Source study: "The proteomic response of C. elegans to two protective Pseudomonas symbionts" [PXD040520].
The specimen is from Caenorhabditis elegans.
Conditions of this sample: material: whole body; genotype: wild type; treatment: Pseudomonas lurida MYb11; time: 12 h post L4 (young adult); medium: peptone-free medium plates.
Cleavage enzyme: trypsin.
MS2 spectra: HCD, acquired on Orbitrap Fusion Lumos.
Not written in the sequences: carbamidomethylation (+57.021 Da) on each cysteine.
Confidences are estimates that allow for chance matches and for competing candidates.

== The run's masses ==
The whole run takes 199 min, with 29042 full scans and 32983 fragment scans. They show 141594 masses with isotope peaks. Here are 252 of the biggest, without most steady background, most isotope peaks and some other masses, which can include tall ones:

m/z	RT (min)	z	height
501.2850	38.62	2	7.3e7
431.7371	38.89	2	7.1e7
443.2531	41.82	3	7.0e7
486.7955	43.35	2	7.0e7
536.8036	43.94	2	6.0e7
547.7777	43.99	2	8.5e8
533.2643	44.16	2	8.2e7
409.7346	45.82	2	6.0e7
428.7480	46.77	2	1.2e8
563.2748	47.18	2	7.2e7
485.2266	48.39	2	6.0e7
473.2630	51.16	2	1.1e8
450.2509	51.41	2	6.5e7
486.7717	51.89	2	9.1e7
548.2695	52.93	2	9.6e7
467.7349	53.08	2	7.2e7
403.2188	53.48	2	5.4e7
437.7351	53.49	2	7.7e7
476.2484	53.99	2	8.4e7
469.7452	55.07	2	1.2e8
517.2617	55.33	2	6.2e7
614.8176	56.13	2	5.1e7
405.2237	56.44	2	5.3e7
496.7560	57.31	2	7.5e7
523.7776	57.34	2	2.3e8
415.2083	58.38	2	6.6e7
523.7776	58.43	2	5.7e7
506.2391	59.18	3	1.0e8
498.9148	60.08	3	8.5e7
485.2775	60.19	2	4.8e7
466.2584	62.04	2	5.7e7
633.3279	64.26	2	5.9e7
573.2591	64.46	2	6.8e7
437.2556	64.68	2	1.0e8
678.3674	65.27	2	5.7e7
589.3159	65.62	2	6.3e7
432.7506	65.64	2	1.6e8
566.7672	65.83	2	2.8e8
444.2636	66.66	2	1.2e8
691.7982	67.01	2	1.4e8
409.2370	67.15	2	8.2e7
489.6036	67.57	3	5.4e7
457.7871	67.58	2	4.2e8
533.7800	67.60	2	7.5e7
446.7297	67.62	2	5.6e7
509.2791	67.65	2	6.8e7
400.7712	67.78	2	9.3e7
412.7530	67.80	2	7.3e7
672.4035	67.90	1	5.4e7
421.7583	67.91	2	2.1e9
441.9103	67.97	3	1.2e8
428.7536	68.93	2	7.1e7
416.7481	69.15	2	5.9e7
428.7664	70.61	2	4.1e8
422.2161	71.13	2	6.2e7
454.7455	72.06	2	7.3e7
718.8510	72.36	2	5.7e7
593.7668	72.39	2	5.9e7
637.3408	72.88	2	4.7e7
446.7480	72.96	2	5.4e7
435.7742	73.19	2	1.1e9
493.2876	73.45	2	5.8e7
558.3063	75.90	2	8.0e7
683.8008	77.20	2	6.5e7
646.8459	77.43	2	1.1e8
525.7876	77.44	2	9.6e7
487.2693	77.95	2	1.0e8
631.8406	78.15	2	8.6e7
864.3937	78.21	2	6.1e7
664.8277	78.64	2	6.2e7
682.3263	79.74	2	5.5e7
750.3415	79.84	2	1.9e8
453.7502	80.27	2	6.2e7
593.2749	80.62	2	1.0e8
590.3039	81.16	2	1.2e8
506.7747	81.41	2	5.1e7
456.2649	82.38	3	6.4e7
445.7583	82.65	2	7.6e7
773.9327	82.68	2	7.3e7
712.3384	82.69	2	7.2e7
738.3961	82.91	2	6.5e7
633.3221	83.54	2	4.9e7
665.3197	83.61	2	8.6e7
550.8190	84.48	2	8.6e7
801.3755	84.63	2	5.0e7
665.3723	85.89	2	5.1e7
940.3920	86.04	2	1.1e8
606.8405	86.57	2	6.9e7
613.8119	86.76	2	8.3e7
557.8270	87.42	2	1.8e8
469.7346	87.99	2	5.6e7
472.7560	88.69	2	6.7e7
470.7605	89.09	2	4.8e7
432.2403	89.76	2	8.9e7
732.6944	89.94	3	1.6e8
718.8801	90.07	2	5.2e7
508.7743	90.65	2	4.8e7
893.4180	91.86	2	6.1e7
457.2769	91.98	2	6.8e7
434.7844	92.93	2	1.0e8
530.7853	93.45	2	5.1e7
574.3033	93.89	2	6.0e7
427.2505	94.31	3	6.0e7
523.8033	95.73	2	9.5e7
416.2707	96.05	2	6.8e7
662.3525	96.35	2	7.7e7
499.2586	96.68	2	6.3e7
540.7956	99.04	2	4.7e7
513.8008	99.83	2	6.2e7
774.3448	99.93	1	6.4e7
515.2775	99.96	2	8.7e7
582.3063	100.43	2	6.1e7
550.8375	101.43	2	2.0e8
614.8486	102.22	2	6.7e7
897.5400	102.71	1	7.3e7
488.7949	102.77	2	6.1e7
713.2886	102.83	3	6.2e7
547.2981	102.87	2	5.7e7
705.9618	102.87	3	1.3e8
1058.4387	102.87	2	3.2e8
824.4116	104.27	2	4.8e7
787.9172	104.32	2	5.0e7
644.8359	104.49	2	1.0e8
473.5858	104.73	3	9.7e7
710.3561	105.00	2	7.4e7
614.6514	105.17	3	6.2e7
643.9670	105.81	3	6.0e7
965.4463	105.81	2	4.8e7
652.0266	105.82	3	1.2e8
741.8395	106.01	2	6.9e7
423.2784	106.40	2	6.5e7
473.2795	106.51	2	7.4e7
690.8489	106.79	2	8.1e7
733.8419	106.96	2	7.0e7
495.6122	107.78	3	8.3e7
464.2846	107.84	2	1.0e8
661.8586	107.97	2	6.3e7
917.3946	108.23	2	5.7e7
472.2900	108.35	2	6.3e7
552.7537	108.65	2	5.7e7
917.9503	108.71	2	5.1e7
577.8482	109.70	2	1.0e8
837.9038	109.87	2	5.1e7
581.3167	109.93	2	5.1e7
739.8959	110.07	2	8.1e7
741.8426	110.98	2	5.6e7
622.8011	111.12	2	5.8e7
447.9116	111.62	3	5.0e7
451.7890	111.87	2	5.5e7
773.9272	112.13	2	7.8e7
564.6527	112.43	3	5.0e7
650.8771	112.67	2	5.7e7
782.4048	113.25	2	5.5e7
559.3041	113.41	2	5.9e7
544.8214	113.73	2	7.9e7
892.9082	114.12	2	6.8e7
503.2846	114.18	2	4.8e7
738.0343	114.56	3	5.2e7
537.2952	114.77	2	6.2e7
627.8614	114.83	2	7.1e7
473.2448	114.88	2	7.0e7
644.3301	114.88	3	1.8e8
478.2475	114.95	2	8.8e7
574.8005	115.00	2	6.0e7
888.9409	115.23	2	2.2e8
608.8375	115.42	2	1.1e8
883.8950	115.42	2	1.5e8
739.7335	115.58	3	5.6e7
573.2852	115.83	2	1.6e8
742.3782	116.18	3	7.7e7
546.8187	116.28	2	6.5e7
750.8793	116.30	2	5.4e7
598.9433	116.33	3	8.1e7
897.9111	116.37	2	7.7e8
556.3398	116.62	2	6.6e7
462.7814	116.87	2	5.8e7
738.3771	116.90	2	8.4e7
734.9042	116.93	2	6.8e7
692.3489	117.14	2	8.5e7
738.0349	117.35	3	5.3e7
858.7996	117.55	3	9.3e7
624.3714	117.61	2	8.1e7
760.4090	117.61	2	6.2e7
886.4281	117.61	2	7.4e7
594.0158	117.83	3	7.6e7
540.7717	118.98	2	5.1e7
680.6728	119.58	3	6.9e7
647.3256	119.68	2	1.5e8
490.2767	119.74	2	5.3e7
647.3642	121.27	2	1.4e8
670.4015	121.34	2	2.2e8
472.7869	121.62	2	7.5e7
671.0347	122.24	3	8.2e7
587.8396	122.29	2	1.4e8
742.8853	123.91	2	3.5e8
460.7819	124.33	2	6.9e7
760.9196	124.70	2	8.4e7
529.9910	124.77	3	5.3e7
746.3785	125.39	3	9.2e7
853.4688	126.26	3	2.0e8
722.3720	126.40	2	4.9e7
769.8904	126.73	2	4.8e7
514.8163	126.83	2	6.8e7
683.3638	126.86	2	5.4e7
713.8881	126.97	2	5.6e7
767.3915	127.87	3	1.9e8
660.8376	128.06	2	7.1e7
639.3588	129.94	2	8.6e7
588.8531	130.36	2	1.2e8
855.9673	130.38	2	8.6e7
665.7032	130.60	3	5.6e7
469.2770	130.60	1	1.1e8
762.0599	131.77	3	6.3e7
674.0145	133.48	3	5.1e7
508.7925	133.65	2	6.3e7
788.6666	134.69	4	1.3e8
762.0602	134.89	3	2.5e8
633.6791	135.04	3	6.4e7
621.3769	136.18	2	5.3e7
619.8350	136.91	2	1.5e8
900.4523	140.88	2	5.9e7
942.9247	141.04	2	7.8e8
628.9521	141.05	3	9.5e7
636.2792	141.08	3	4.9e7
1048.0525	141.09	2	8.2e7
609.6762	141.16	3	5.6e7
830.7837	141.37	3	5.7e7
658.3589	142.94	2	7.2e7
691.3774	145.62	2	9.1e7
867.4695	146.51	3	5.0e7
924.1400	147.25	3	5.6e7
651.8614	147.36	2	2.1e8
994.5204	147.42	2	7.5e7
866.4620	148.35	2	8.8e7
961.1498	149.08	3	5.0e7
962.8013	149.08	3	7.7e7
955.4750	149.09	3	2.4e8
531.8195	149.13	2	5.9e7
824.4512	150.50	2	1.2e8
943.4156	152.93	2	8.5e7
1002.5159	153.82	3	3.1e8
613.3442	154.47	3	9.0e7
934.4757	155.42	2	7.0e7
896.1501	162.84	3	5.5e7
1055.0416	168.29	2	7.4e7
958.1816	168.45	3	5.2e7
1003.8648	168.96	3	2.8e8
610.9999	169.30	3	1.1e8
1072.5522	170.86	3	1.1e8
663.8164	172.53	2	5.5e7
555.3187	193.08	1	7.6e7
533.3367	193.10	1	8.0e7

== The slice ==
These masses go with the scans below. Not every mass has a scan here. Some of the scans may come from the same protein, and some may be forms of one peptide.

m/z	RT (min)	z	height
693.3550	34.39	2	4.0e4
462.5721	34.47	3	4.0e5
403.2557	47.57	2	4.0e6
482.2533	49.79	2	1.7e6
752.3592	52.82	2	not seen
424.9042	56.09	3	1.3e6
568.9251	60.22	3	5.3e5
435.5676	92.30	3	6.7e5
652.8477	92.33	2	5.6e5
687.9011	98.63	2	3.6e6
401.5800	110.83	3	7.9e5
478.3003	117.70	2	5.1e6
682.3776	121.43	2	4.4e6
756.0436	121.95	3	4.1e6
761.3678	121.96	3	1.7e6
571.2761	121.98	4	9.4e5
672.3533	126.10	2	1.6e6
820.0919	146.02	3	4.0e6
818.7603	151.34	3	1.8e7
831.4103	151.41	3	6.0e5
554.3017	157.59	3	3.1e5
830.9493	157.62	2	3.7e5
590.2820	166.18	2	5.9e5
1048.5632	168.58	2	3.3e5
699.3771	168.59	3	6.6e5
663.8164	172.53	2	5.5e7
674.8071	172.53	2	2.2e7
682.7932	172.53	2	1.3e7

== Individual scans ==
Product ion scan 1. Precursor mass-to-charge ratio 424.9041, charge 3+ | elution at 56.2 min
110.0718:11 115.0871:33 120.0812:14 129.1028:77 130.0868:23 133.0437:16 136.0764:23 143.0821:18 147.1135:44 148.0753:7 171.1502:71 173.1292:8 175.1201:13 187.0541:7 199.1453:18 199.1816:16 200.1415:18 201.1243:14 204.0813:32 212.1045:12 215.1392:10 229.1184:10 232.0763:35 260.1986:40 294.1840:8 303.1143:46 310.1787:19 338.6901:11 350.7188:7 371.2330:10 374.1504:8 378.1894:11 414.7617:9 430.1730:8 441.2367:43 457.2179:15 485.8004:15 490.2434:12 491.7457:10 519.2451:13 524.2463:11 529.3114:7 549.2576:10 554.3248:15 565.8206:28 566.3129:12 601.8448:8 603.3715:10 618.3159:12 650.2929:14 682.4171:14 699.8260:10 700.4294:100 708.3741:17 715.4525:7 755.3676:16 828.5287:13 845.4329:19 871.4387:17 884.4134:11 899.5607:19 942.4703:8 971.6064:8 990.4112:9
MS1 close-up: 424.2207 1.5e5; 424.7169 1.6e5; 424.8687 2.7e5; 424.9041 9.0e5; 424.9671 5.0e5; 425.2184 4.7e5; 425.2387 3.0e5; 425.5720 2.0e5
Assignment: AACAAKPTLEIK
ID confidence: secure, 99%
Protein: Fatty acid-binding protein homolog 5 (lbp-5, O01814)
Peaks accounted for: 115.0871 (a2), 129.1028 (y1-H2O), 130.0868 (y1-NH3), 133.0437 (C(cam) immonium), 143.0821 (b2), 147.1135 (y1), 260.1986 (y2), 303.1143 (b3), 350.7188 (y6 2+), 371.2330 (y3-H2O), 374.1504 (b4), 414.7617 (y7 2+), 441.2367 (internal PTLE), 485.8004 (y9 2+), 554.3248 (internal PTLEI), 565.8206 (y10 2+), 603.3715 (y5), 682.4171 (y6-H2O), 700.4294 (y6), 828.5287 (y7), 899.5607 (y8)
Probably co-isolated: LLYEHVNEEK, 3+, precursor 425.22. Ions: 519.2451 (y4), 618.3159 (y5), 755.3676 (y6), 884.4134 (y7)

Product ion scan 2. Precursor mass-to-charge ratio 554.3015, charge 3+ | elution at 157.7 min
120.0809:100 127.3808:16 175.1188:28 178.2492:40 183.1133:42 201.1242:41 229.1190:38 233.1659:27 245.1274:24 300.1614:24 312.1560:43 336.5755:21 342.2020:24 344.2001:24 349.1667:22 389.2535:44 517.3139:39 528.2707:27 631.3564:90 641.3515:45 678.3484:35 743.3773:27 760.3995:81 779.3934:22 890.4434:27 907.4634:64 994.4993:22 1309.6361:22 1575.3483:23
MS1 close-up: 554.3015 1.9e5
Assignment: LDIVEALFENQTIR
ID confidence: secure, 99%
Protein: DNA mismatch repair proteins mutS family domain-containing protein (msh-2, Q9TXR4)
Peaks accounted for: 120.0809 (F immonium), 175.1188 (y1), 201.1242 (a2), 229.1190 (b2), 342.2020 (b3), 389.2535 (y3), 517.3139 (y4), 631.3564 (y5), 641.3515 (b6), 743.3773 (y6-NH3), 760.3995 (y6), 890.4434 (y7-NH3), 907.4634 (y7)

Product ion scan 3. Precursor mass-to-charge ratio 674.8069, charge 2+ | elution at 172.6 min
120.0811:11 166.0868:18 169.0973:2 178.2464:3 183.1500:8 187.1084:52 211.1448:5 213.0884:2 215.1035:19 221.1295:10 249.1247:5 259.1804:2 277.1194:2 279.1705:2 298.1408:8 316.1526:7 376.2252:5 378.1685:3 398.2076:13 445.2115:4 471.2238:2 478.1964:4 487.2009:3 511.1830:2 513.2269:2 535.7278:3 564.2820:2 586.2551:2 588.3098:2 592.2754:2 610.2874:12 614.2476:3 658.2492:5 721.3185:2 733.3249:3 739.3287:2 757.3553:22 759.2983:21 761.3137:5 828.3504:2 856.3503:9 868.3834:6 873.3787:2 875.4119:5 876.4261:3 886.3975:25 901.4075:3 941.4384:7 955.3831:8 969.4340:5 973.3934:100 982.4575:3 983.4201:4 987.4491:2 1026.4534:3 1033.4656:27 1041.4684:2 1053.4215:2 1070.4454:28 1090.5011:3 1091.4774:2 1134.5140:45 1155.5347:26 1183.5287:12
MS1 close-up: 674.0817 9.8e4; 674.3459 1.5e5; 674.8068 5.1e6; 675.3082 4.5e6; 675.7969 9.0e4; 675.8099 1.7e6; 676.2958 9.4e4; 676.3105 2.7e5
Assignment: DVTFEFPDPIF with a sodium ion in place of a proton (+21.982 Da) (unlocalised)
ID confidence: probable, 90%
Protein: Small ribosomal subunit protein eS7 (rps-7, Q23312)
Peaks accounted for: 120.0811 (F immonium), 166.0868 (y1), 183.1500 (internal PI-CO), 187.1084 (a2), 211.1448 (internal PI), 215.1035 (b2), 221.1295 (internal TF-CO), 249.1247 (internal TF), 277.1194 (internal FE), 279.1705 (y2), 298.1408 (b3-H2O), 316.1526 (b3), 376.2252 (y3), 378.1685 (internal TFE), 445.2115 (b4-H2O), 511.1830 (internal EFPD[+21.9819]), 592.2754 (y5-H2O), 610.2874 (y5), 721.3185 (b6-H2O), 739.3287 (b6), 757.3553 (y6), 868.3834 (y7-H2O), 886.3975 (y7), 955.3831 (b8-H2O), 973.3934 (b8), 1033.4656 (y8), 1070.4454 (b9), 1134.5140 (y9), 1155.5347 (a10), 1183.5287 (b10)

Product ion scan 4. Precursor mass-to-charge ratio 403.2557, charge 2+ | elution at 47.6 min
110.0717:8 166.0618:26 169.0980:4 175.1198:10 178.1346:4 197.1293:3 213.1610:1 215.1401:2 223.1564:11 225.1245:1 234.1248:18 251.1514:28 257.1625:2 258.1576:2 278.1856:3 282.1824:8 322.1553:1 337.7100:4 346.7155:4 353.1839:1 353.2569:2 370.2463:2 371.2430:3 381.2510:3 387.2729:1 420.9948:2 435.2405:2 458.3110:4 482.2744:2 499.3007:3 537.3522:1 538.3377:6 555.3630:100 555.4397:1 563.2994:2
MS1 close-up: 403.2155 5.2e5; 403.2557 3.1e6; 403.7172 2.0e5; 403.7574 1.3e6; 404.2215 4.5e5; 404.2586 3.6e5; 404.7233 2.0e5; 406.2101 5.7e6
Assignment: IHPALVR
ID confidence: secure, 99%
Protein: Small ribosomal subunit protein eS7 (rps-7, Q23312)
Peaks accounted for: 110.0717 (H immonium), 169.0980 (internal PA), 175.1198 (y1), 213.1610 (internal LV), 223.1564 (a2), 251.1514 (b2), 257.1625 (y2-NH3), 278.1856 (y5 2+), 282.1824 (internal PAL), 346.7155 (y6 2+), 370.2463 (y3-NH3), 381.2510 (internal PALV), 387.2729 (y3), 458.3110 (y4), 538.3377 (y5-NH3), 555.3630 (y5)

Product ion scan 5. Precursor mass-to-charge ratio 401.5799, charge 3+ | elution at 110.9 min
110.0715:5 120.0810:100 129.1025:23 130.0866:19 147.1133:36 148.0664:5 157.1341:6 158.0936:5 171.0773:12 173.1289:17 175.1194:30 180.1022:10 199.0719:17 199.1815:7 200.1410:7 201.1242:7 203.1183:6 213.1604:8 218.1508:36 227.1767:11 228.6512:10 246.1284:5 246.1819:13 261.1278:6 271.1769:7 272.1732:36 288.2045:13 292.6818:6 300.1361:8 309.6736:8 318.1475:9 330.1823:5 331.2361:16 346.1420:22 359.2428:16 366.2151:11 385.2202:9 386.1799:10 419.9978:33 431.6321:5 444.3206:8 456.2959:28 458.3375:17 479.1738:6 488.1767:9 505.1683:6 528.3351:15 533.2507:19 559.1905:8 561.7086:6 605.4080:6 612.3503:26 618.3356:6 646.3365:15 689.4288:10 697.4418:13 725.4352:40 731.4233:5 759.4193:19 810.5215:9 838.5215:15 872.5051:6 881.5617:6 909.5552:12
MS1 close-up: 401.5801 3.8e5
Assignment: FGGRDILILAK
ID confidence: secure, 99%
Protein: Small ribosomal subunit protein eS7 (rps-7, Q23312)
Peaks accounted for: 120.0810 (F immonium), 129.1025 (y1-H2O), 130.0866 (y1-NH3), 147.1133 (y1), 200.1410 (y2-H2O), 201.1242 (y2-NH3), 218.1508 (y2), 331.2361 (y3), 385.2202 (internal RDI), 386.1799 (internal GGRD), 444.3206 (y4), 528.3351 (y10 2+), 533.2507 (b5), 618.3356 (a6), 646.3365 (b6), 731.4233 (a7), 759.4193 (b7), 872.5051 (b8)

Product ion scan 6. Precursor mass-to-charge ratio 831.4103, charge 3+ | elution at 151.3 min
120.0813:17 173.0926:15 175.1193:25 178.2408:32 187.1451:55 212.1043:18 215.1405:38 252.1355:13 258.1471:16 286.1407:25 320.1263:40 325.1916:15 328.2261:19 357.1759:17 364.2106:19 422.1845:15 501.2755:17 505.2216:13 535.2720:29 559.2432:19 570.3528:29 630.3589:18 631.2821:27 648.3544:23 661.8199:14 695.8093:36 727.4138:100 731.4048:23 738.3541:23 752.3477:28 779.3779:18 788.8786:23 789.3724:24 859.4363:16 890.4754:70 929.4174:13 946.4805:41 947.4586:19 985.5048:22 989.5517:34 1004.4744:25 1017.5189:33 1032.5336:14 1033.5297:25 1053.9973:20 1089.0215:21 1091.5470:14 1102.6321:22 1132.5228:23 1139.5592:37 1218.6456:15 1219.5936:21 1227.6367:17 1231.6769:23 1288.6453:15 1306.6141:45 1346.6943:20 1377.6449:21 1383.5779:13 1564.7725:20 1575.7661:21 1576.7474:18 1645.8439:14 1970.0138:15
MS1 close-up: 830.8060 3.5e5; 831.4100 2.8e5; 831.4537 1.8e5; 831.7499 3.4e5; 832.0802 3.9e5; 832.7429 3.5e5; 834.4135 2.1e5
Assignment: TLTAVHDAWLDELVYPAEVVGR, carrying a calcium ion in place of two protons (+37.947 Da) at an undetermined site
ID confidence: probable, 90%
Protein: Small ribosomal subunit protein eS7 (rps-7, Q23312)
Peaks accounted for: 175.1193 (y1), 187.1451 (a2), 215.1405 (b2), 364.2106 (y7 2+), 630.3589 (y6), 631.2821 (b11 2+), 695.8093 (b12 2+), 727.4138 (y7), 752.3477 (b13 2+), 890.4754 (y8), 989.5517 (y9), 1089.0215 (y19 2+), 1102.6321 (y10), 1139.5592 (y20 2+), 1231.6769 (y11), 1346.6943 (y12), 1645.8439 (y14)

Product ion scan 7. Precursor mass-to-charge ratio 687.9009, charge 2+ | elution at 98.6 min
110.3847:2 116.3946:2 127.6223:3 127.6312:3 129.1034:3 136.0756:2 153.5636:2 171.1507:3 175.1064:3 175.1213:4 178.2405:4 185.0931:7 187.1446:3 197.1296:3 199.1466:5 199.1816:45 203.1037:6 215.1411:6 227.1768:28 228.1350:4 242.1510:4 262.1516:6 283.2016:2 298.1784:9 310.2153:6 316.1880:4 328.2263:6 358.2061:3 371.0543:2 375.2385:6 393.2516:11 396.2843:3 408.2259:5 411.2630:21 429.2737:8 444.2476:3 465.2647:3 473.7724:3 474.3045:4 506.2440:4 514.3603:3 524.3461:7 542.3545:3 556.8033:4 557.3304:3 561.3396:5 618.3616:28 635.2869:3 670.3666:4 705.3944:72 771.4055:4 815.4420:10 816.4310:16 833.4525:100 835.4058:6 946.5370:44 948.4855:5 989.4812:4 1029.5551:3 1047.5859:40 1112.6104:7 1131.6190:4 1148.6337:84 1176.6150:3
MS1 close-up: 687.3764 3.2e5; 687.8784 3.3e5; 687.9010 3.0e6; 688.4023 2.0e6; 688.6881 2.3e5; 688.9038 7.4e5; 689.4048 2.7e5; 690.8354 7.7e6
Assignment: LITTLQSGSVISR
ID confidence: secure, 99%
Protein: Fatty acid-binding protein homolog 5 (lbp-5, O01814)
Peaks accounted for: 175.1213 (y1), 185.0931 (internal TT-H2O), 187.1446 (internal IT-CO), 197.1296 (internal IT-H2O), 199.1816 (a2), 203.1037 (internal TT), 215.1411 (internal IT), 227.1768 (b2), 242.1510 (internal LQ), 262.1516 (y2), 298.1784 (internal ITT-H2O), 310.2153 (b3-H2O), 316.1880 (internal ITT), 328.2263 (b3), 375.2385 (y3), 408.2259 (y8-H2O 2+), 411.2630 (b4-H2O), 429.2737 (b4), 444.2476 (internal TTLQ), 473.7724 (y9 2+), 474.3045 (y4), 514.3603 (a5), 524.3461 (b5-H2O), 542.3545 (b5), 561.3396 (y5), 618.3616 (y6), 705.3944 (y7), 815.4420 (y8-H2O), 816.4310 (y8-NH3), 833.4525 (y8), 946.5370 (y9), 1047.5859 (y10), 1148.6337 (y11)

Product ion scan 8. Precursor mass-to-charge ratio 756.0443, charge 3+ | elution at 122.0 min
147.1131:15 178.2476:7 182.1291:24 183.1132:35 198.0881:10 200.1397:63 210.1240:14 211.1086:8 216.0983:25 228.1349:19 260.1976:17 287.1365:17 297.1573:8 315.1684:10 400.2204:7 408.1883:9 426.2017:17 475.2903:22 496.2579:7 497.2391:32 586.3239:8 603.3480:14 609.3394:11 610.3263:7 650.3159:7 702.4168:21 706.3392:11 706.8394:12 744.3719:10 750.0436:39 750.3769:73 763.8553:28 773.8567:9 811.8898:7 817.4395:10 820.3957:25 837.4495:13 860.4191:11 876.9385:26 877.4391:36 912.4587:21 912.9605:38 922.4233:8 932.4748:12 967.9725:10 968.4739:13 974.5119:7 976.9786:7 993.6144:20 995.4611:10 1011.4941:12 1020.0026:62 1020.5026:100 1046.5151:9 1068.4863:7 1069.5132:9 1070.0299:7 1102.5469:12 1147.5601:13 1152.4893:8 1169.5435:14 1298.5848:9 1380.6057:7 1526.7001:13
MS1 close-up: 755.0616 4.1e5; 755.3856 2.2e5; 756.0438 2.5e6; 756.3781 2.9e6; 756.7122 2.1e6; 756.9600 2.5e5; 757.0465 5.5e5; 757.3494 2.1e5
Assignment: QVSQALIDLETNDDVQSQLK + a sodium ion in place of a proton (+21.982 Da) (site open)
ID confidence: probable, 90%
Protein: Small ribosomal subunit protein eS7 (rps-7, Q23312)
Peaks accounted for: 147.1131 (y1), 198.0881 (internal SQ-H2O), 200.1397 (a2), 210.1240 (b2-H2O), 211.1086 (b2-NH3), 216.0983 (internal SQ), 228.1349 (b2), 260.1976 (y2), 287.1365 (internal SQA), 297.1573 (b3-H2O), 315.1684 (b3), 400.2204 (y7-H2O 2+), 426.2017 (b4-NH3), 475.2903 (y4), 496.2579 (b5-H2O), 497.2391 (b5-NH3), 586.3239 (y5-NH3), 603.3480 (y5), 609.3394 (b6-H2O), 610.3263 (b6-NH3), 702.4168 (y6), 706.3392 (y12 2+), 706.8394 (y12 2+ 13C), 750.0436 (p-H2O 3+), 750.3769 (p-NH3 3+), 763.8553 (y13 2+), 811.8898 (y14-NH3 2+), 817.4395 (y7), 820.3957 (y14 2+), 837.4495 (b8-H2O), 876.9385 (y15 2+), 877.4391 (y15 2+ 13C), 912.4587 (y16 2+), 912.9605 (y16 2+ 13C), 932.4748 (y8), 967.9725 (y17-NH3 2+), 968.4739 (y17-NH3 2+ 13C), 1011.4941 (y18-NH3 2+), 1020.0026 (y18 2+), 1020.5026 (y18 2+ 13C), 1046.5151 (y9), 1102.5469 (b10-NH3), 1147.5601 (y10), 1298.5848 (y11), 1526.7001 (y13)

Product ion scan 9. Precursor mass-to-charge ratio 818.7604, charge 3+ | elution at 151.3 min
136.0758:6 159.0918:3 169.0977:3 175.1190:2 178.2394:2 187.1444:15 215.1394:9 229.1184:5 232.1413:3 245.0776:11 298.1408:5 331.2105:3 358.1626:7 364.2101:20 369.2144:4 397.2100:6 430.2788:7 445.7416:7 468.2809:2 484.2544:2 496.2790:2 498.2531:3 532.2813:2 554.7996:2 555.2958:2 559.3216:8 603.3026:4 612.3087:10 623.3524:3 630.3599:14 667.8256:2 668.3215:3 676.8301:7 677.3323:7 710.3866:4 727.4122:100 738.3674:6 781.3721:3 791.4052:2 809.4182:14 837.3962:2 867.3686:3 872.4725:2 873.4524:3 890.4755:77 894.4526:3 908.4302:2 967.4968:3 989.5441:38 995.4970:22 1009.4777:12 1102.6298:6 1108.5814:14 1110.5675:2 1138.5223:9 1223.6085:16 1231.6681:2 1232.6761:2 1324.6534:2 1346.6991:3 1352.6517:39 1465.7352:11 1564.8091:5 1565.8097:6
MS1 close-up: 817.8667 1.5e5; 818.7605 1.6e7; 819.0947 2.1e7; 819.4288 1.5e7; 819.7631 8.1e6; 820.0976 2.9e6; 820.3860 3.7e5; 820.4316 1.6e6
Against scan 6, the neutral mass is about 37.95 Da lighter. The peaks in common include scan 6's y6, y7, y7 2+, y8, y9, y10, y11 and y12. Moved by the same mass, divided by the ion's charge: scan 6's b11 2+ to 612.3087, b12 2+ to 676.8301.
Assignment: TLTAVHDAWLDELVYPAEVVGR
ID confidence: secure, 99%
Protein: Small ribosomal subunit protein eS7 (rps-7, Q23312)
Peaks accounted for: 136.0758 (Y immonium), 159.0918 (W immonium), 169.0977 (internal PA), 175.1190 (y1), 187.1444 (a2), 215.1394 (b2), 229.1184 (internal LD), 232.1413 (y2), 245.0776 (internal DE), 298.1408 (internal PAE), 331.2105 (y3), 358.1626 (internal LDE), 364.2101 (y7 2+), 369.2144 (b4-H2O), 397.2100 (internal PAEV), 430.2788 (y4), 445.7416 (y8 2+), 468.2809 (b5-H2O), 496.2790 (internal PAEVV), 498.2531 (b9 2+), 554.7996 (b10 2+), 559.3216 (y5), 603.3026 (b11-H2O 2+), 612.3087 (b11 2+), 623.3524 (b6), 630.3599 (y6), 667.8256 (b12-H2O 2+), 668.3215 (b12-H2O 2+ 13C), 676.8301 (b12 2+), 677.3323 (b12 2+ 13C), 710.3866 (y7-NH3), 727.4122 (y7), 791.4052 (b8-H2O), 809.4182 (b8), 872.4725 (y8-H2O), 873.4524 (y8-NH3), 890.4755 (y8), 967.4968 (a9), 989.5441 (y9), 995.4970 (b9), 1102.6298 (y10), 1108.5814 (b10), 1223.6085 (b11), 1231.6681 (y11), 1232.6761 (y11 13C), 1324.6534 (a12), 1346.6991 (y12), 1352.6517 (b12), 1465.7352 (b13), 1564.8091 (b14), 1565.8097 (b14 13C)

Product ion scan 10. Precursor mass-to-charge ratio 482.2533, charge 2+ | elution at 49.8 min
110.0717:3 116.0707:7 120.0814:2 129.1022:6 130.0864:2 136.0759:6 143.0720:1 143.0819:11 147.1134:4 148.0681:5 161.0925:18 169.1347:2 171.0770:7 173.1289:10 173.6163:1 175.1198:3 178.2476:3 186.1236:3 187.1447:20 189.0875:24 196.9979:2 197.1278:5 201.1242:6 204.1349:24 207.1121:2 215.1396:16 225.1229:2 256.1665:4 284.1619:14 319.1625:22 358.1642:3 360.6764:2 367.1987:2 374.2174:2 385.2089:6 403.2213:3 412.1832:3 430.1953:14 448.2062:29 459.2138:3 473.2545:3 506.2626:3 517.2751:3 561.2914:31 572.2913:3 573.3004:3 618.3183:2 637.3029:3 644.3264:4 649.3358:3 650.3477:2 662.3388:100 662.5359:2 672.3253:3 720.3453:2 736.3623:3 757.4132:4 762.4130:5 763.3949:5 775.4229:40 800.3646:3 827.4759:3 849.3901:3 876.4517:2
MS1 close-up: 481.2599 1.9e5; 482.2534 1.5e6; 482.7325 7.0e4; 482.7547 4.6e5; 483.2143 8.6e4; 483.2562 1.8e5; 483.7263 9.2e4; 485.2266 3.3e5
Assignment: STITIEDGK
ID confidence: secure, 99%
Protein: Fatty acid-binding protein homolog 5 (lbp-5, O01814)
Peaks accounted for: 129.1022 (y1-H2O), 130.0864 (y1-NH3), 147.1134 (y1), 161.0925 (a2), 171.0770 (b2-H2O), 186.1236 (y2-H2O), 187.1447 (internal TI-CO), 189.0875 (b2), 197.1278 (internal TI-H2O), 204.1349 (y2), 215.1396 (internal TI), 284.1619 (b3-H2O), 319.1625 (y3), 358.1642 (internal IED), 385.2089 (b4-H2O), 403.2213 (b4), 430.1953 (y4-H2O), 448.2062 (y4), 459.2138 (internal TIED), 473.2545 (p-H2O 2+), 561.2914 (y5), 644.3264 (y6-H2O), 662.3388 (y6), 757.4132 (y7-H2O), 775.4229 (y7)

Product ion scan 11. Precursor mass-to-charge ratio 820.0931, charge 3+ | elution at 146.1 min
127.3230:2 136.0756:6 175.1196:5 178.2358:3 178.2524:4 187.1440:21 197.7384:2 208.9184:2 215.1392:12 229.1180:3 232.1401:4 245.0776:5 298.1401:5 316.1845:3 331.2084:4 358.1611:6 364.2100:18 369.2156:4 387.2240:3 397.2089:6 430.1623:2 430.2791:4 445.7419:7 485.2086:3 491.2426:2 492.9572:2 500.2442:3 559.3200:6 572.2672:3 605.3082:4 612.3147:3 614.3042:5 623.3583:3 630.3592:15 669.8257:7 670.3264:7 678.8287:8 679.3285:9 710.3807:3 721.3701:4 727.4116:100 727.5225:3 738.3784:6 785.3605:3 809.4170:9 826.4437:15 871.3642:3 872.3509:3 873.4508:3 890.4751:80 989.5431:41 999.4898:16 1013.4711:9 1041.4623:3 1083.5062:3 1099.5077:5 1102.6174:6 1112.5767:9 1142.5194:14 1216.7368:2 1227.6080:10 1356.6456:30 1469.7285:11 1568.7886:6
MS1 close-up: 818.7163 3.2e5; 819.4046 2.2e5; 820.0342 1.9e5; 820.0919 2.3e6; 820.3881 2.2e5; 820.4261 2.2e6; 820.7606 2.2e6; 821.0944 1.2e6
Compared with scan 9, this peptide measures about 4.00 Da heavier. The peaks in common include that scan's y5, y6, y7, y7 2+, y8, y8 2+, y9 and y10. Shifted by that mass, divided by the ion's charge: scan 9's b9 to 999.4898, b9 2+ to 500.2442, b10 to 1112.5767, b11 to 1227.6080, b11 2+ to 614.3042.
Assignment: TLTAVHDAW[+3.9949]LDELVYPAEVVGR
ID confidence: probable, 90%
Protein: Small ribosomal subunit protein eS7 (rps-7, Q23312)
Peaks accounted for: 136.0756 (Y immonium), 175.1196 (y1), 187.1440 (a2), 215.1392 (b2), 229.1180 (internal LD), 232.1401 (y2), 245.0776 (internal DE), 298.1401 (internal PAE), 316.1845 (b3), 331.2084 (y3), 358.1611 (internal LDE), 364.2100 (y7 2+), 369.2156 (b4-H2O), 387.2240 (b4), 397.2089 (internal PAEV), 430.2791 (y4), 445.7419 (y8 2+), 491.2426 (b9-H2O 2+), 500.2442 (b9 2+), 559.3200 (y5), 614.3042 (b11 2+), 623.3583 (b6), 630.3592 (y6), 669.8257 (b12-H2O 2+), 670.3264 (b12-H2O 2+ 13C), 678.8287 (b12 2+), 679.3285 (b12 2+ 13C), 710.3807 (y7-NH3), 727.4116 (y7), 738.3784 (b7), 809.4170 (b8), 873.4508 (y8-NH3), 890.4751 (y8), 989.5431 (y9), 999.4898 (b9), 1102.6174 (y10), 1112.5767 (b10), 1227.6080 (b11), 1356.6456 (b12), 1469.7285 (b13), 1568.7886 (b14)

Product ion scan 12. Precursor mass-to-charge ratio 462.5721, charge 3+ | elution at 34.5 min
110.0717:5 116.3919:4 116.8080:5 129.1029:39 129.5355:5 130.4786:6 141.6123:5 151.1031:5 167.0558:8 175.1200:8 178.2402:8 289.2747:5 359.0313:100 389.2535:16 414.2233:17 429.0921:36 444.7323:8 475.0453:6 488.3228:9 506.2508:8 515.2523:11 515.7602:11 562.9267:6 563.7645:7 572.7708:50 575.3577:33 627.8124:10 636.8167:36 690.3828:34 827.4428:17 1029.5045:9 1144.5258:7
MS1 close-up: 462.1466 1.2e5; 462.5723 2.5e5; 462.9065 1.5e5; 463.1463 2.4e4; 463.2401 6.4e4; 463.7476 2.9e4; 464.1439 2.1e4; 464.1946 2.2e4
Assignment: IKDSDHDSVITR
ID confidence: secure, 99%
Protein: Fatty acid-binding protein homolog 5 (lbp-5, O01814)
Peaks accounted for: 110.0717 (H immonium), 175.1200 (y1), 389.2535 (y3), 414.2233 (y7 2+), 488.3228 (y4), 506.2508 (y9-H2O 2+), 515.2523 (y9 2+), 563.7645 (y10-H2O 2+), 572.7708 (y10 2+), 575.3577 (y5), 627.8124 (y11-H2O 2+), 636.8167 (y11 2+), 690.3828 (y6), 827.4428 (y7), 1029.5045 (y9), 1144.5258 (y10)

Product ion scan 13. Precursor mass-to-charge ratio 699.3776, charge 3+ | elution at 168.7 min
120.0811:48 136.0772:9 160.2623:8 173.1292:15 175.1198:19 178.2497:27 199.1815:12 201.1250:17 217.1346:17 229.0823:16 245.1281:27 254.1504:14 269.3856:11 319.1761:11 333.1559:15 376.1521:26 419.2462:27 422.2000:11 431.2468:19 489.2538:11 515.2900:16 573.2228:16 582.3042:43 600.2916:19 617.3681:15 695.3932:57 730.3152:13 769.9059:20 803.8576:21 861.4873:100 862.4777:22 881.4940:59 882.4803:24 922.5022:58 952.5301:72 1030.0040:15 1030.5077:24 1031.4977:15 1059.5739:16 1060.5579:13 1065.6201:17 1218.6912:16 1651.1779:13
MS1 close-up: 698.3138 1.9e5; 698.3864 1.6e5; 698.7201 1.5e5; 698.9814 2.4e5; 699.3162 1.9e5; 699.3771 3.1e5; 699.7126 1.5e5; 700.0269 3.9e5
Assignment: VTAADAAVFGQIASVIYPFR
ID confidence: probable, 90%
Protein: a variant or close relative of CaDmium Responsive (cdr-4, G5EDZ7)
Peaks accounted for: 120.0811 (F immonium), 136.0772 (Y immonium), 173.1292 (a2), 175.1198 (y1), 201.1250 (b2), 217.1346 (internal PF-CO), 245.1281 (internal PF), 254.1504 (b3-H2O), 333.1559 (internal FGQ), 419.2462 (y3), 582.3042 (y4), 600.2916 (b7), 695.3932 (y5), 881.4940 (y7), 952.5301 (y8), 1065.6201 (y9)

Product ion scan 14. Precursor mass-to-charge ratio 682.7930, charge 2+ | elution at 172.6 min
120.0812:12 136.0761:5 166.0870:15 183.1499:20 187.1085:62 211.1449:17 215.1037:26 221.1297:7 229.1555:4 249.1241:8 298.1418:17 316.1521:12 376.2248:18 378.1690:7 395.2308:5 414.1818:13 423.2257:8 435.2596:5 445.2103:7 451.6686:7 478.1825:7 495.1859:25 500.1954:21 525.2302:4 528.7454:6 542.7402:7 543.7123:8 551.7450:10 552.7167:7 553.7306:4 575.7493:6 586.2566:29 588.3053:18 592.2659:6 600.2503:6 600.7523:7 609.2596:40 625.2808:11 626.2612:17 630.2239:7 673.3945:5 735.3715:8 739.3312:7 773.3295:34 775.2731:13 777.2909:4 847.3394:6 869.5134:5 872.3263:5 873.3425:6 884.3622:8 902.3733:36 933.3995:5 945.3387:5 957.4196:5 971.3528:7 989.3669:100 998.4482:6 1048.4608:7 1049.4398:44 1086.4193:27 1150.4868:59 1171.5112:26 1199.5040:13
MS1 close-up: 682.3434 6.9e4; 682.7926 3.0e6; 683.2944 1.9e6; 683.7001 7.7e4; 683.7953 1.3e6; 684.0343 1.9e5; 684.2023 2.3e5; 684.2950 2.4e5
Compared with scan 3, the neutral mass is about 15.97 Da heavier. Shared peaks include that scan's b2, b3, b6, y1 and y3. Shifted by that mass: scan 3's b8 to 989.3669, b9 to 1086.4193, b10 to 1199.5040, y5 to 626.2612, y6 to 773.3295.
Assignment: DVTFEFPDPIF + a potassium ion in place of a proton (+37.956 Da) (site open)
ID confidence: probable, 90%
Protein: Small ribosomal subunit protein eS7 (rps-7, Q23312)
Peaks accounted for: 120.0812 (F immonium), 166.0870 (y1), 183.1499 (internal PI-CO), 187.1085 (a2), 211.1449 (internal PI), 215.1037 (b2), 221.1297 (internal TF-CO), 249.1241 (internal TF), 298.1418 (b3-H2O), 316.1521 (b3), 376.2248 (y3), 378.1690 (internal TFE), 445.2103 (b4-H2O), 592.2659 (b5), 626.2612 (y5), 739.3312 (b6), 773.3295 (y6), 884.3622 (y7-H2O), 902.3733 (y7), 971.3528 (b8-H2O), 989.3669 (b8), 1049.4398 (y8), 1086.4193 (b9), 1150.4868 (y9), 1171.5112 (a10), 1199.5040 (b10)

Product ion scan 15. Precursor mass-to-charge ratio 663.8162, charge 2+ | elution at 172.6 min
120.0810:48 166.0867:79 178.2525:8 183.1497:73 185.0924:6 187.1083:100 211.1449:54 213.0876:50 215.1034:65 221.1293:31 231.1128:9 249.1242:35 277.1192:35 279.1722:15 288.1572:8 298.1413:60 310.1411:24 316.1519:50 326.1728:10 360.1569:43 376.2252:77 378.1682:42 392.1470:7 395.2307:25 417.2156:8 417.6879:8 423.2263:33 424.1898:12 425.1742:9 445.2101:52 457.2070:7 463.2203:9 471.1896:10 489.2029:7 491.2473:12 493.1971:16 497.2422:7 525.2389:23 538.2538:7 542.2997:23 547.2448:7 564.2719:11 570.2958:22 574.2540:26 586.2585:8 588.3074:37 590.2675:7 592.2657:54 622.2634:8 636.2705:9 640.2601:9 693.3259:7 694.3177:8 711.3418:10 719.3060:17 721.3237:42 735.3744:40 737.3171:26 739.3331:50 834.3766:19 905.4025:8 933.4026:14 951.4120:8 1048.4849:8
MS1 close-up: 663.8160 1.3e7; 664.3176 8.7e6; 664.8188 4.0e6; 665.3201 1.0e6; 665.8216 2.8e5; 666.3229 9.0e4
Compared with scan 3, the neutral mass is about 21.98 Da lighter. The peaks in common include that scan's b2, b3, b6, y1, y2 and y3. Shifted by that mass: scan 3's b8 to 951.4120, y5 to 588.3074, y6 to 735.3744.
Assignment: DVTFEFPDPIF
ID confidence: secure, 99%
Protein: Small ribosomal subunit protein eS7 (rps-7, Q23312)
Peaks accounted for: 120.0810 (F immonium), 166.0867 (y1), 183.1497 (internal PI-CO), 185.0924 (internal PD-CO), 187.1083 (a2), 211.1449 (internal PI), 213.0876 (internal PD), 215.1034 (b2), 221.1293 (internal TF-CO), 231.1128 (internal TF-H2O), 249.1242 (internal TF), 277.1192 (internal FE), 279.1722 (y2), 288.1572 (a3), 298.1413 (b3-H2O), 310.1411 (internal PDP), 316.1519 (b3), 326.1728 (internal DPI), 360.1569 (internal FPD), 376.2252 (y3), 378.1682 (internal TFE), 423.2263 (internal PDPI), 424.1898 (internal FEF), 445.2101 (b4-H2O), 457.2070 (internal FPDP), 463.2203 (b4), 489.2029 (internal EFPD), 491.2473 (y4), 525.2389 (internal TFEF), 564.2719 (a5), 570.2958 (y5-H2O), 574.2540 (b5-H2O), 588.3074 (y5), 592.2657 (b5), 711.3418 (a6), 721.3237 (b6-H2O), 735.3744 (y6), 739.3331 (b6), 933.4026 (b8-H2O), 951.4120 (b8)

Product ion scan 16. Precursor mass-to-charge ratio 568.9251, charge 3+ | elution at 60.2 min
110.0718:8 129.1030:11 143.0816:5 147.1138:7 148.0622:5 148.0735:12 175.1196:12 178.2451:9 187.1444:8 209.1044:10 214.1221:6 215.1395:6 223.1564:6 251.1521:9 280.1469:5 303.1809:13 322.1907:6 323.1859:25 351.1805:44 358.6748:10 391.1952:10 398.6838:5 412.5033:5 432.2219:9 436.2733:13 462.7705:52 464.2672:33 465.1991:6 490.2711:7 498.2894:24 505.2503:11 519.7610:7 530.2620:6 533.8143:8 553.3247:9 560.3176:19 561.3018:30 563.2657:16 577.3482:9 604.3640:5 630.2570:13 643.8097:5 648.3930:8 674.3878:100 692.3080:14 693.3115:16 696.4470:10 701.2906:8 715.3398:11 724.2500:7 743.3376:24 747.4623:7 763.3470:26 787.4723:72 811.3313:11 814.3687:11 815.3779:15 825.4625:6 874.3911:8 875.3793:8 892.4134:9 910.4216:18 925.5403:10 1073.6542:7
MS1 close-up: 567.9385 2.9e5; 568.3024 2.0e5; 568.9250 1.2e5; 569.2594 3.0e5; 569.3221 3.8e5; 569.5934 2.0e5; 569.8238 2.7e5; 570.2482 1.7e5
Assignment: GDRDEGIAQAEMEQR
ID confidence: secure, 99%
Protein: Mitochondrial import inner membrane translocase subunit Tim21 (CELE_F56B3.11, Q9TXR7)
Peaks accounted for: 175.1196 (y1), 303.1809 (y2), 398.6838 (b8-H2O 2+), 432.2219 (y3), 563.2657 (y4), 630.2570 (b6), 692.3080 (y5), 715.3398 (a7), 743.3376 (b7), 763.3470 (y6), 814.3687 (b8), 815.3779 (y14-H2O 2+), 874.3911 (y7-NH3)
Probably co-isolated: AAAHILAVSER, 2+, precursor 569.32. Ions: 143.0816 (b2), 214.1221 (b3), 351.1805 (b4), 391.1952 (y3), 464.2672 (b5), 561.3018 (y5), 577.3482 (b6), 674.3878 (y6), 747.4623 (b8), 787.4723 (y7)

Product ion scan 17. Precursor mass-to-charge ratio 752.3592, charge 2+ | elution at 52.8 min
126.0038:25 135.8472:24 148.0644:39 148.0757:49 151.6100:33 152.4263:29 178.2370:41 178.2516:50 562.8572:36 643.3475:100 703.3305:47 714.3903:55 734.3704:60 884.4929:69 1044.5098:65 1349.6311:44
Assignment: ETGATCGLAPAAEQK
ID confidence: probable, 90%
Protein: K Homology domain-containing protein (fubl-2, Q23487)
Peaks accounted for: 643.3475 (y6), 714.3903 (y7), 884.4929 (y9), 1044.5098 (y10)

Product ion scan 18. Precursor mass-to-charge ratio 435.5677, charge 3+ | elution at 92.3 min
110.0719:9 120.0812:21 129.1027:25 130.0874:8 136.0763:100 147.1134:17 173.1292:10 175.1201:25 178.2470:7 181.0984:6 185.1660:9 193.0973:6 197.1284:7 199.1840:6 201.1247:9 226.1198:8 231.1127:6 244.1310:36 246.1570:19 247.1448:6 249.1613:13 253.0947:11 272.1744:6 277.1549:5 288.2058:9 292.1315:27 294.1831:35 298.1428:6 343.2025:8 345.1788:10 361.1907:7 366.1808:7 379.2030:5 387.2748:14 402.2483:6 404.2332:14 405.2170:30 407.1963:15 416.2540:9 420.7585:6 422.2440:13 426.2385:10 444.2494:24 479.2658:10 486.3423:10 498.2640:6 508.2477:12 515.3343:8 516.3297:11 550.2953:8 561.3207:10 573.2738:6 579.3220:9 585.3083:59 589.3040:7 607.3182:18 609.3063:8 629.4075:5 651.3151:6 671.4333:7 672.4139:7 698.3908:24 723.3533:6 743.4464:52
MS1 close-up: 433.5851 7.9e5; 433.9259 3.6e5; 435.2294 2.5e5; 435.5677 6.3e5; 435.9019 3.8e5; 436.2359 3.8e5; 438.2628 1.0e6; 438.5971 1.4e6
Assignment: KDTVYLYQFK
ID confidence: secure, 99%
Protein: CaDmium Responsive (cdr-4, G5EDZ7)
Peaks accounted for: 120.0812 (F immonium), 129.1027 (y1-H2O), 130.0874 (y1-NH3), 136.0763 (Y immonium), 147.1134 (y1), 173.1292 (internal TV-CO), 201.1247 (internal TV), 226.1198 (b2-H2O), 244.1310 (b2), 277.1549 (y2-NH3), 292.1315 (internal YQ), 294.1831 (y2), 345.1788 (b3), 404.2332 (y3-H2O), 405.2170 (y3-NH3), 416.2540 (a4), 422.2440 (y3), 426.2385 (b4-H2O), 444.2494 (b4), 579.3220 (a5), 585.3083 (y4), 589.3040 (b5-H2O), 607.3182 (b5), 698.3908 (y5)

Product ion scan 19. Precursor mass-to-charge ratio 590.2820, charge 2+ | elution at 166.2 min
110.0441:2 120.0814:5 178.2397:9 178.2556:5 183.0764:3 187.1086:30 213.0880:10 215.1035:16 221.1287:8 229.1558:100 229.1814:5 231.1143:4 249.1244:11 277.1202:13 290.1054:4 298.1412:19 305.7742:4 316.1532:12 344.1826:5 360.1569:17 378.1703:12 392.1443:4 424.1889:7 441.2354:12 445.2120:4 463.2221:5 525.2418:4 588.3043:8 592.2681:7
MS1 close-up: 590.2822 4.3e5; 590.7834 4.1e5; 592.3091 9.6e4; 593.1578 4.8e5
Relative to scan 15, this peptide measures about 147.07 Da lighter. The peaks in common include scan 15's b2, b3, b4 and b5. Moved by the same mass: that scan's y3 to 229.1558 (y2 here), y4 to 344.1826 (y3 here), y5 to 441.2354 (y4 here), y6 to 588.3043 (y5 here).
Assignment: DVTFEFPDPI
ID confidence: secure, 99%
Protein: Small ribosomal subunit protein eS7 (rps-7, Q23312)
Peaks accounted for: 120.0814 (F immonium), 187.1086 (a2), 213.0880 (internal PD), 215.1035 (b2), 221.1287 (internal TF-CO), 229.1558 (y2), 231.1143 (internal TF-H2O), 249.1244 (internal TF), 277.1202 (internal FE), 298.1412 (b3-H2O), 316.1532 (b3), 344.1826 (y3), 360.1569 (internal FPD), 378.1703 (internal TFE), 424.1889 (internal FEF), 441.2354 (y4), 445.2120 (b4-H2O), 463.2221 (b4), 588.3043 (y5), 592.2681 (b5)

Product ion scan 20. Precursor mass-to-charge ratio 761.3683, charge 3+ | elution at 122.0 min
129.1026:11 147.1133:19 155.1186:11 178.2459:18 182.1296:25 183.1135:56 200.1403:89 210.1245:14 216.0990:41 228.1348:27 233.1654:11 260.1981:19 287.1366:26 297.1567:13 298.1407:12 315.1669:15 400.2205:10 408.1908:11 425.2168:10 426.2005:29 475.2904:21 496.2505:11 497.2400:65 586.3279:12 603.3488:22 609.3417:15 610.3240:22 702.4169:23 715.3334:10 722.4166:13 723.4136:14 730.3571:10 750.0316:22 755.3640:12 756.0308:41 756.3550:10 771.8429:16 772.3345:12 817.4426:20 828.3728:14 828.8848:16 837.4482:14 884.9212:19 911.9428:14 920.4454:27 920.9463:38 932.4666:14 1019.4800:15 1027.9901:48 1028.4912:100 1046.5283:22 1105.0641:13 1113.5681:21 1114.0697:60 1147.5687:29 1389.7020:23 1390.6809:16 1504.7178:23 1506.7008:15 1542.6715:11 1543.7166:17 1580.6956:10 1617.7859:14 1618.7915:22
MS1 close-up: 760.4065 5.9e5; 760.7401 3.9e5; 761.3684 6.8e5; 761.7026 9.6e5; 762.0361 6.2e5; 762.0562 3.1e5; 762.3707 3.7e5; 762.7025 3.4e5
Compared with scan 8, this peptide measures about 15.97 Da heavier. Shared peaks include scan 8's y2, y4, y5, y6, y7, y8, y9 and y10. Moved by the same mass, divided by the ion's charge: that scan's y13 to 1542.6715, y13 2+ to 771.8429, y14 2+ to 828.3728, y15 2+ to 884.9212, y16 2+ to 920.4454.
Assignment: QVSQALIDLETNDDVQSQLK and a potassium ion in place of a proton (+37.956 Da), position not fixed by the fragments
ID confidence: probable, 90%
Protein: Small ribosomal subunit protein eS7 (rps-7, Q23312)
Peaks accounted for: 129.1026 (y1-H2O), 147.1133 (y1), 200.1403 (a2), 210.1245 (b2-H2O), 216.0990 (internal SQ), 228.1348 (b2), 260.1981 (y2), 287.1366 (internal SQA), 297.1567 (b3-H2O), 298.1407 (b3-NH3), 315.1669 (b3), 400.2205 (y7-H2O 2+), 425.2168 (b4-H2O), 426.2005 (b4-NH3), 475.2904 (y4), 496.2505 (b5-H2O), 497.2400 (b5-NH3), 586.3279 (y5-NH3), 603.3488 (y5), 609.3417 (b6-H2O), 610.3240 (b6-NH3), 702.4169 (y6), 722.4166 (b7-H2O), 723.4136 (b7-NH3), 755.3640 (p-H2O 3+), 771.8429 (y13 2+), 817.4426 (y7), 828.3728 (y14 2+), 884.9212 (y15 2+), 911.9428 (y16-NH3 2+), 920.4454 (y16 2+), 920.9463 (y16 2+ 13C), 932.4666 (y8), 1019.4800 (y18-NH3 2+), 1027.9901 (y18 2+), 1028.4912 (y9-H2O), 1046.5283 (y9), 1147.5687 (y10), 1389.7020 (y12), 1542.6715 (y13), 1580.6956 (b14)

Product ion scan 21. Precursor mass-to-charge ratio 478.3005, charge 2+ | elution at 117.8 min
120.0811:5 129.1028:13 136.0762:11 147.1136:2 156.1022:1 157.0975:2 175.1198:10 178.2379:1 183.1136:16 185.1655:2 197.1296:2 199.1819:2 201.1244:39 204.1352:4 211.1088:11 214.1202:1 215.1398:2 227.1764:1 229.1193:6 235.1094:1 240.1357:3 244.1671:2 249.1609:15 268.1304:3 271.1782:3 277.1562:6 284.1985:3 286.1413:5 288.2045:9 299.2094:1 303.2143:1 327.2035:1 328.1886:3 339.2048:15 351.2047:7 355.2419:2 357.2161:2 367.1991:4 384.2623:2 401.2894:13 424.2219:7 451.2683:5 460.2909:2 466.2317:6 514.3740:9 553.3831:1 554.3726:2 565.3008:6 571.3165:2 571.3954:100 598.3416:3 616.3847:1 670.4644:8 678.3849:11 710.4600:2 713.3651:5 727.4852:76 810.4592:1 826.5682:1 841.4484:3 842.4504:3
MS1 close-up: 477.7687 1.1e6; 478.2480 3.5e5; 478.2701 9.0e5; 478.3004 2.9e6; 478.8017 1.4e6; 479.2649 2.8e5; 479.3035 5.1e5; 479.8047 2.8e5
Assignment: EVGVGLLLR
ID confidence: secure, 99%
Protein: Fatty acid-binding protein homolog 5 (lbp-5, O01814)
Peaks accounted for: 129.1028 (internal VG-CO), 157.0975 (internal VG), 175.1198 (y1), 199.1819 (internal LL-CO), 201.1244 (a2), 211.1088 (b2-H2O), 214.1202 (internal GVG), 227.1764 (internal LL), 229.1193 (b2), 268.1304 (b3-H2O), 271.1782 (y2-NH3), 284.1985 (internal GLL), 286.1413 (b3), 288.2045 (y2), 327.2035 (internal GVGL), 367.1991 (b4-H2O), 384.2623 (y3-NH3), 401.2894 (y3), 424.2219 (b5-H2O), 514.3740 (y4), 554.3726 (y5-NH3), 571.3954 (y5), 670.4644 (y6), 710.4600 (y7-NH3), 727.4852 (y7)

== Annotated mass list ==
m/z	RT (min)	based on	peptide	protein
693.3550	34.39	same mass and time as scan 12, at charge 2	IKDSDHDSVITR	lbp-5
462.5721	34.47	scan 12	IKDSDHDSVITR	lbp-5
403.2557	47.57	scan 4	IHPALVR	rps-7
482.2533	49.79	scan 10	STITIEDGK	lbp-5
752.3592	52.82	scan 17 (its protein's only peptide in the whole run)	ETGATCGLAPAAEQK	fubl-2 (rests on one peptide)
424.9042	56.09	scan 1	AACAAKPTLEIK	lbp-5
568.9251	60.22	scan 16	GDRDEGIAQAEMEQR	Mitochondrial import inner membrane translocase subunit Tim21 (Q9TXR7)
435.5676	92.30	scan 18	KDTVYLYQFK	cdr-4
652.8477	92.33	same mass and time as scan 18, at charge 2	KDTVYLYQFK	cdr-4
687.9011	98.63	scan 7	LITTLQSGSVISR	lbp-5
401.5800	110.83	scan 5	FGGRDILILAK	rps-7
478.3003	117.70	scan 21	EVGVGLLLR	lbp-5
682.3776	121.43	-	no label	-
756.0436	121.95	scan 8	QVSQALIDLETNDDVQSQLK with a sodium ion in place of a proton (+21.982 Da) (unlocalised)	rps-7
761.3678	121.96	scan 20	QVSQALIDLETNDDVQSQLK plus a potassium ion in place of a proton (+37.956 Da), site not determined	rps-7
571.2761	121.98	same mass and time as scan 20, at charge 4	QVSQALIDLETNDDVQSQLK + a potassium ion in place of a proton (+37.956 Da) (site open)	rps-7
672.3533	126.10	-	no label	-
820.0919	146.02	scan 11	TLTAVHDAW[+3.9949]LDELVYPAEVVGR	rps-7
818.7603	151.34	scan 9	TLTAVHDAWLDELVYPAEVVGR	rps-7
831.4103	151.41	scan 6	TLTAVHDAWLDELVYPAEVVGR plus a calcium ion in place of two protons (+37.947 Da), site not determined	rps-7
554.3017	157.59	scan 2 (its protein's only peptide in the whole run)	LDIVEALFENQTIR	msh-2 (rests on one peptide)
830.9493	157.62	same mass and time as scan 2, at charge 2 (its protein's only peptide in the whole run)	LDIVEALFENQTIR	msh-2 (rests on one peptide)
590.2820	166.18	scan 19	DVTFEFPDPI	rps-7
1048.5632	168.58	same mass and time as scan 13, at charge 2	VTAADAAVFGQIASVIYPFR	a variant or close relative of cdr-4
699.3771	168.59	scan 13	VTAADAAVFGQIASVIYPFR	a variant or close relative of cdr-4
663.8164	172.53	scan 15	DVTFEFPDPIF	rps-7
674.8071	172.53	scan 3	DVTFEFPDPIF with a sodium ion in place of a proton (+21.982 Da) (unlocalised)	rps-7
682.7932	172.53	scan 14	DVTFEFPDPIF plus a potassium ion in place of a proton (+37.956 Da), site not determined	rps-7

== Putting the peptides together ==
- Scans 1, 7, 10, 12 and 21: 5 peptides of Fatty acid-binding protein homolog 5 (lbp-5, O01814). These scans cover residues 24-32, 34-45, 84-92, 100-111 and 118-130 of its 136 residues.
- Scans 3, 4, 5, 6, 8, 9, 11, 14, 15, 19 and 20: 6 peptides of Small ribosomal subunit protein eS7 (rps-7, Q23312). These scans cover residues 22-41, 74-80, 86-96, 121-142 and 184-194 of its 194 residues.
- Scans 13 and 18: 2 peptides of CaDmium Responsive (cdr-4, G5EDZ7) or of its close relatives.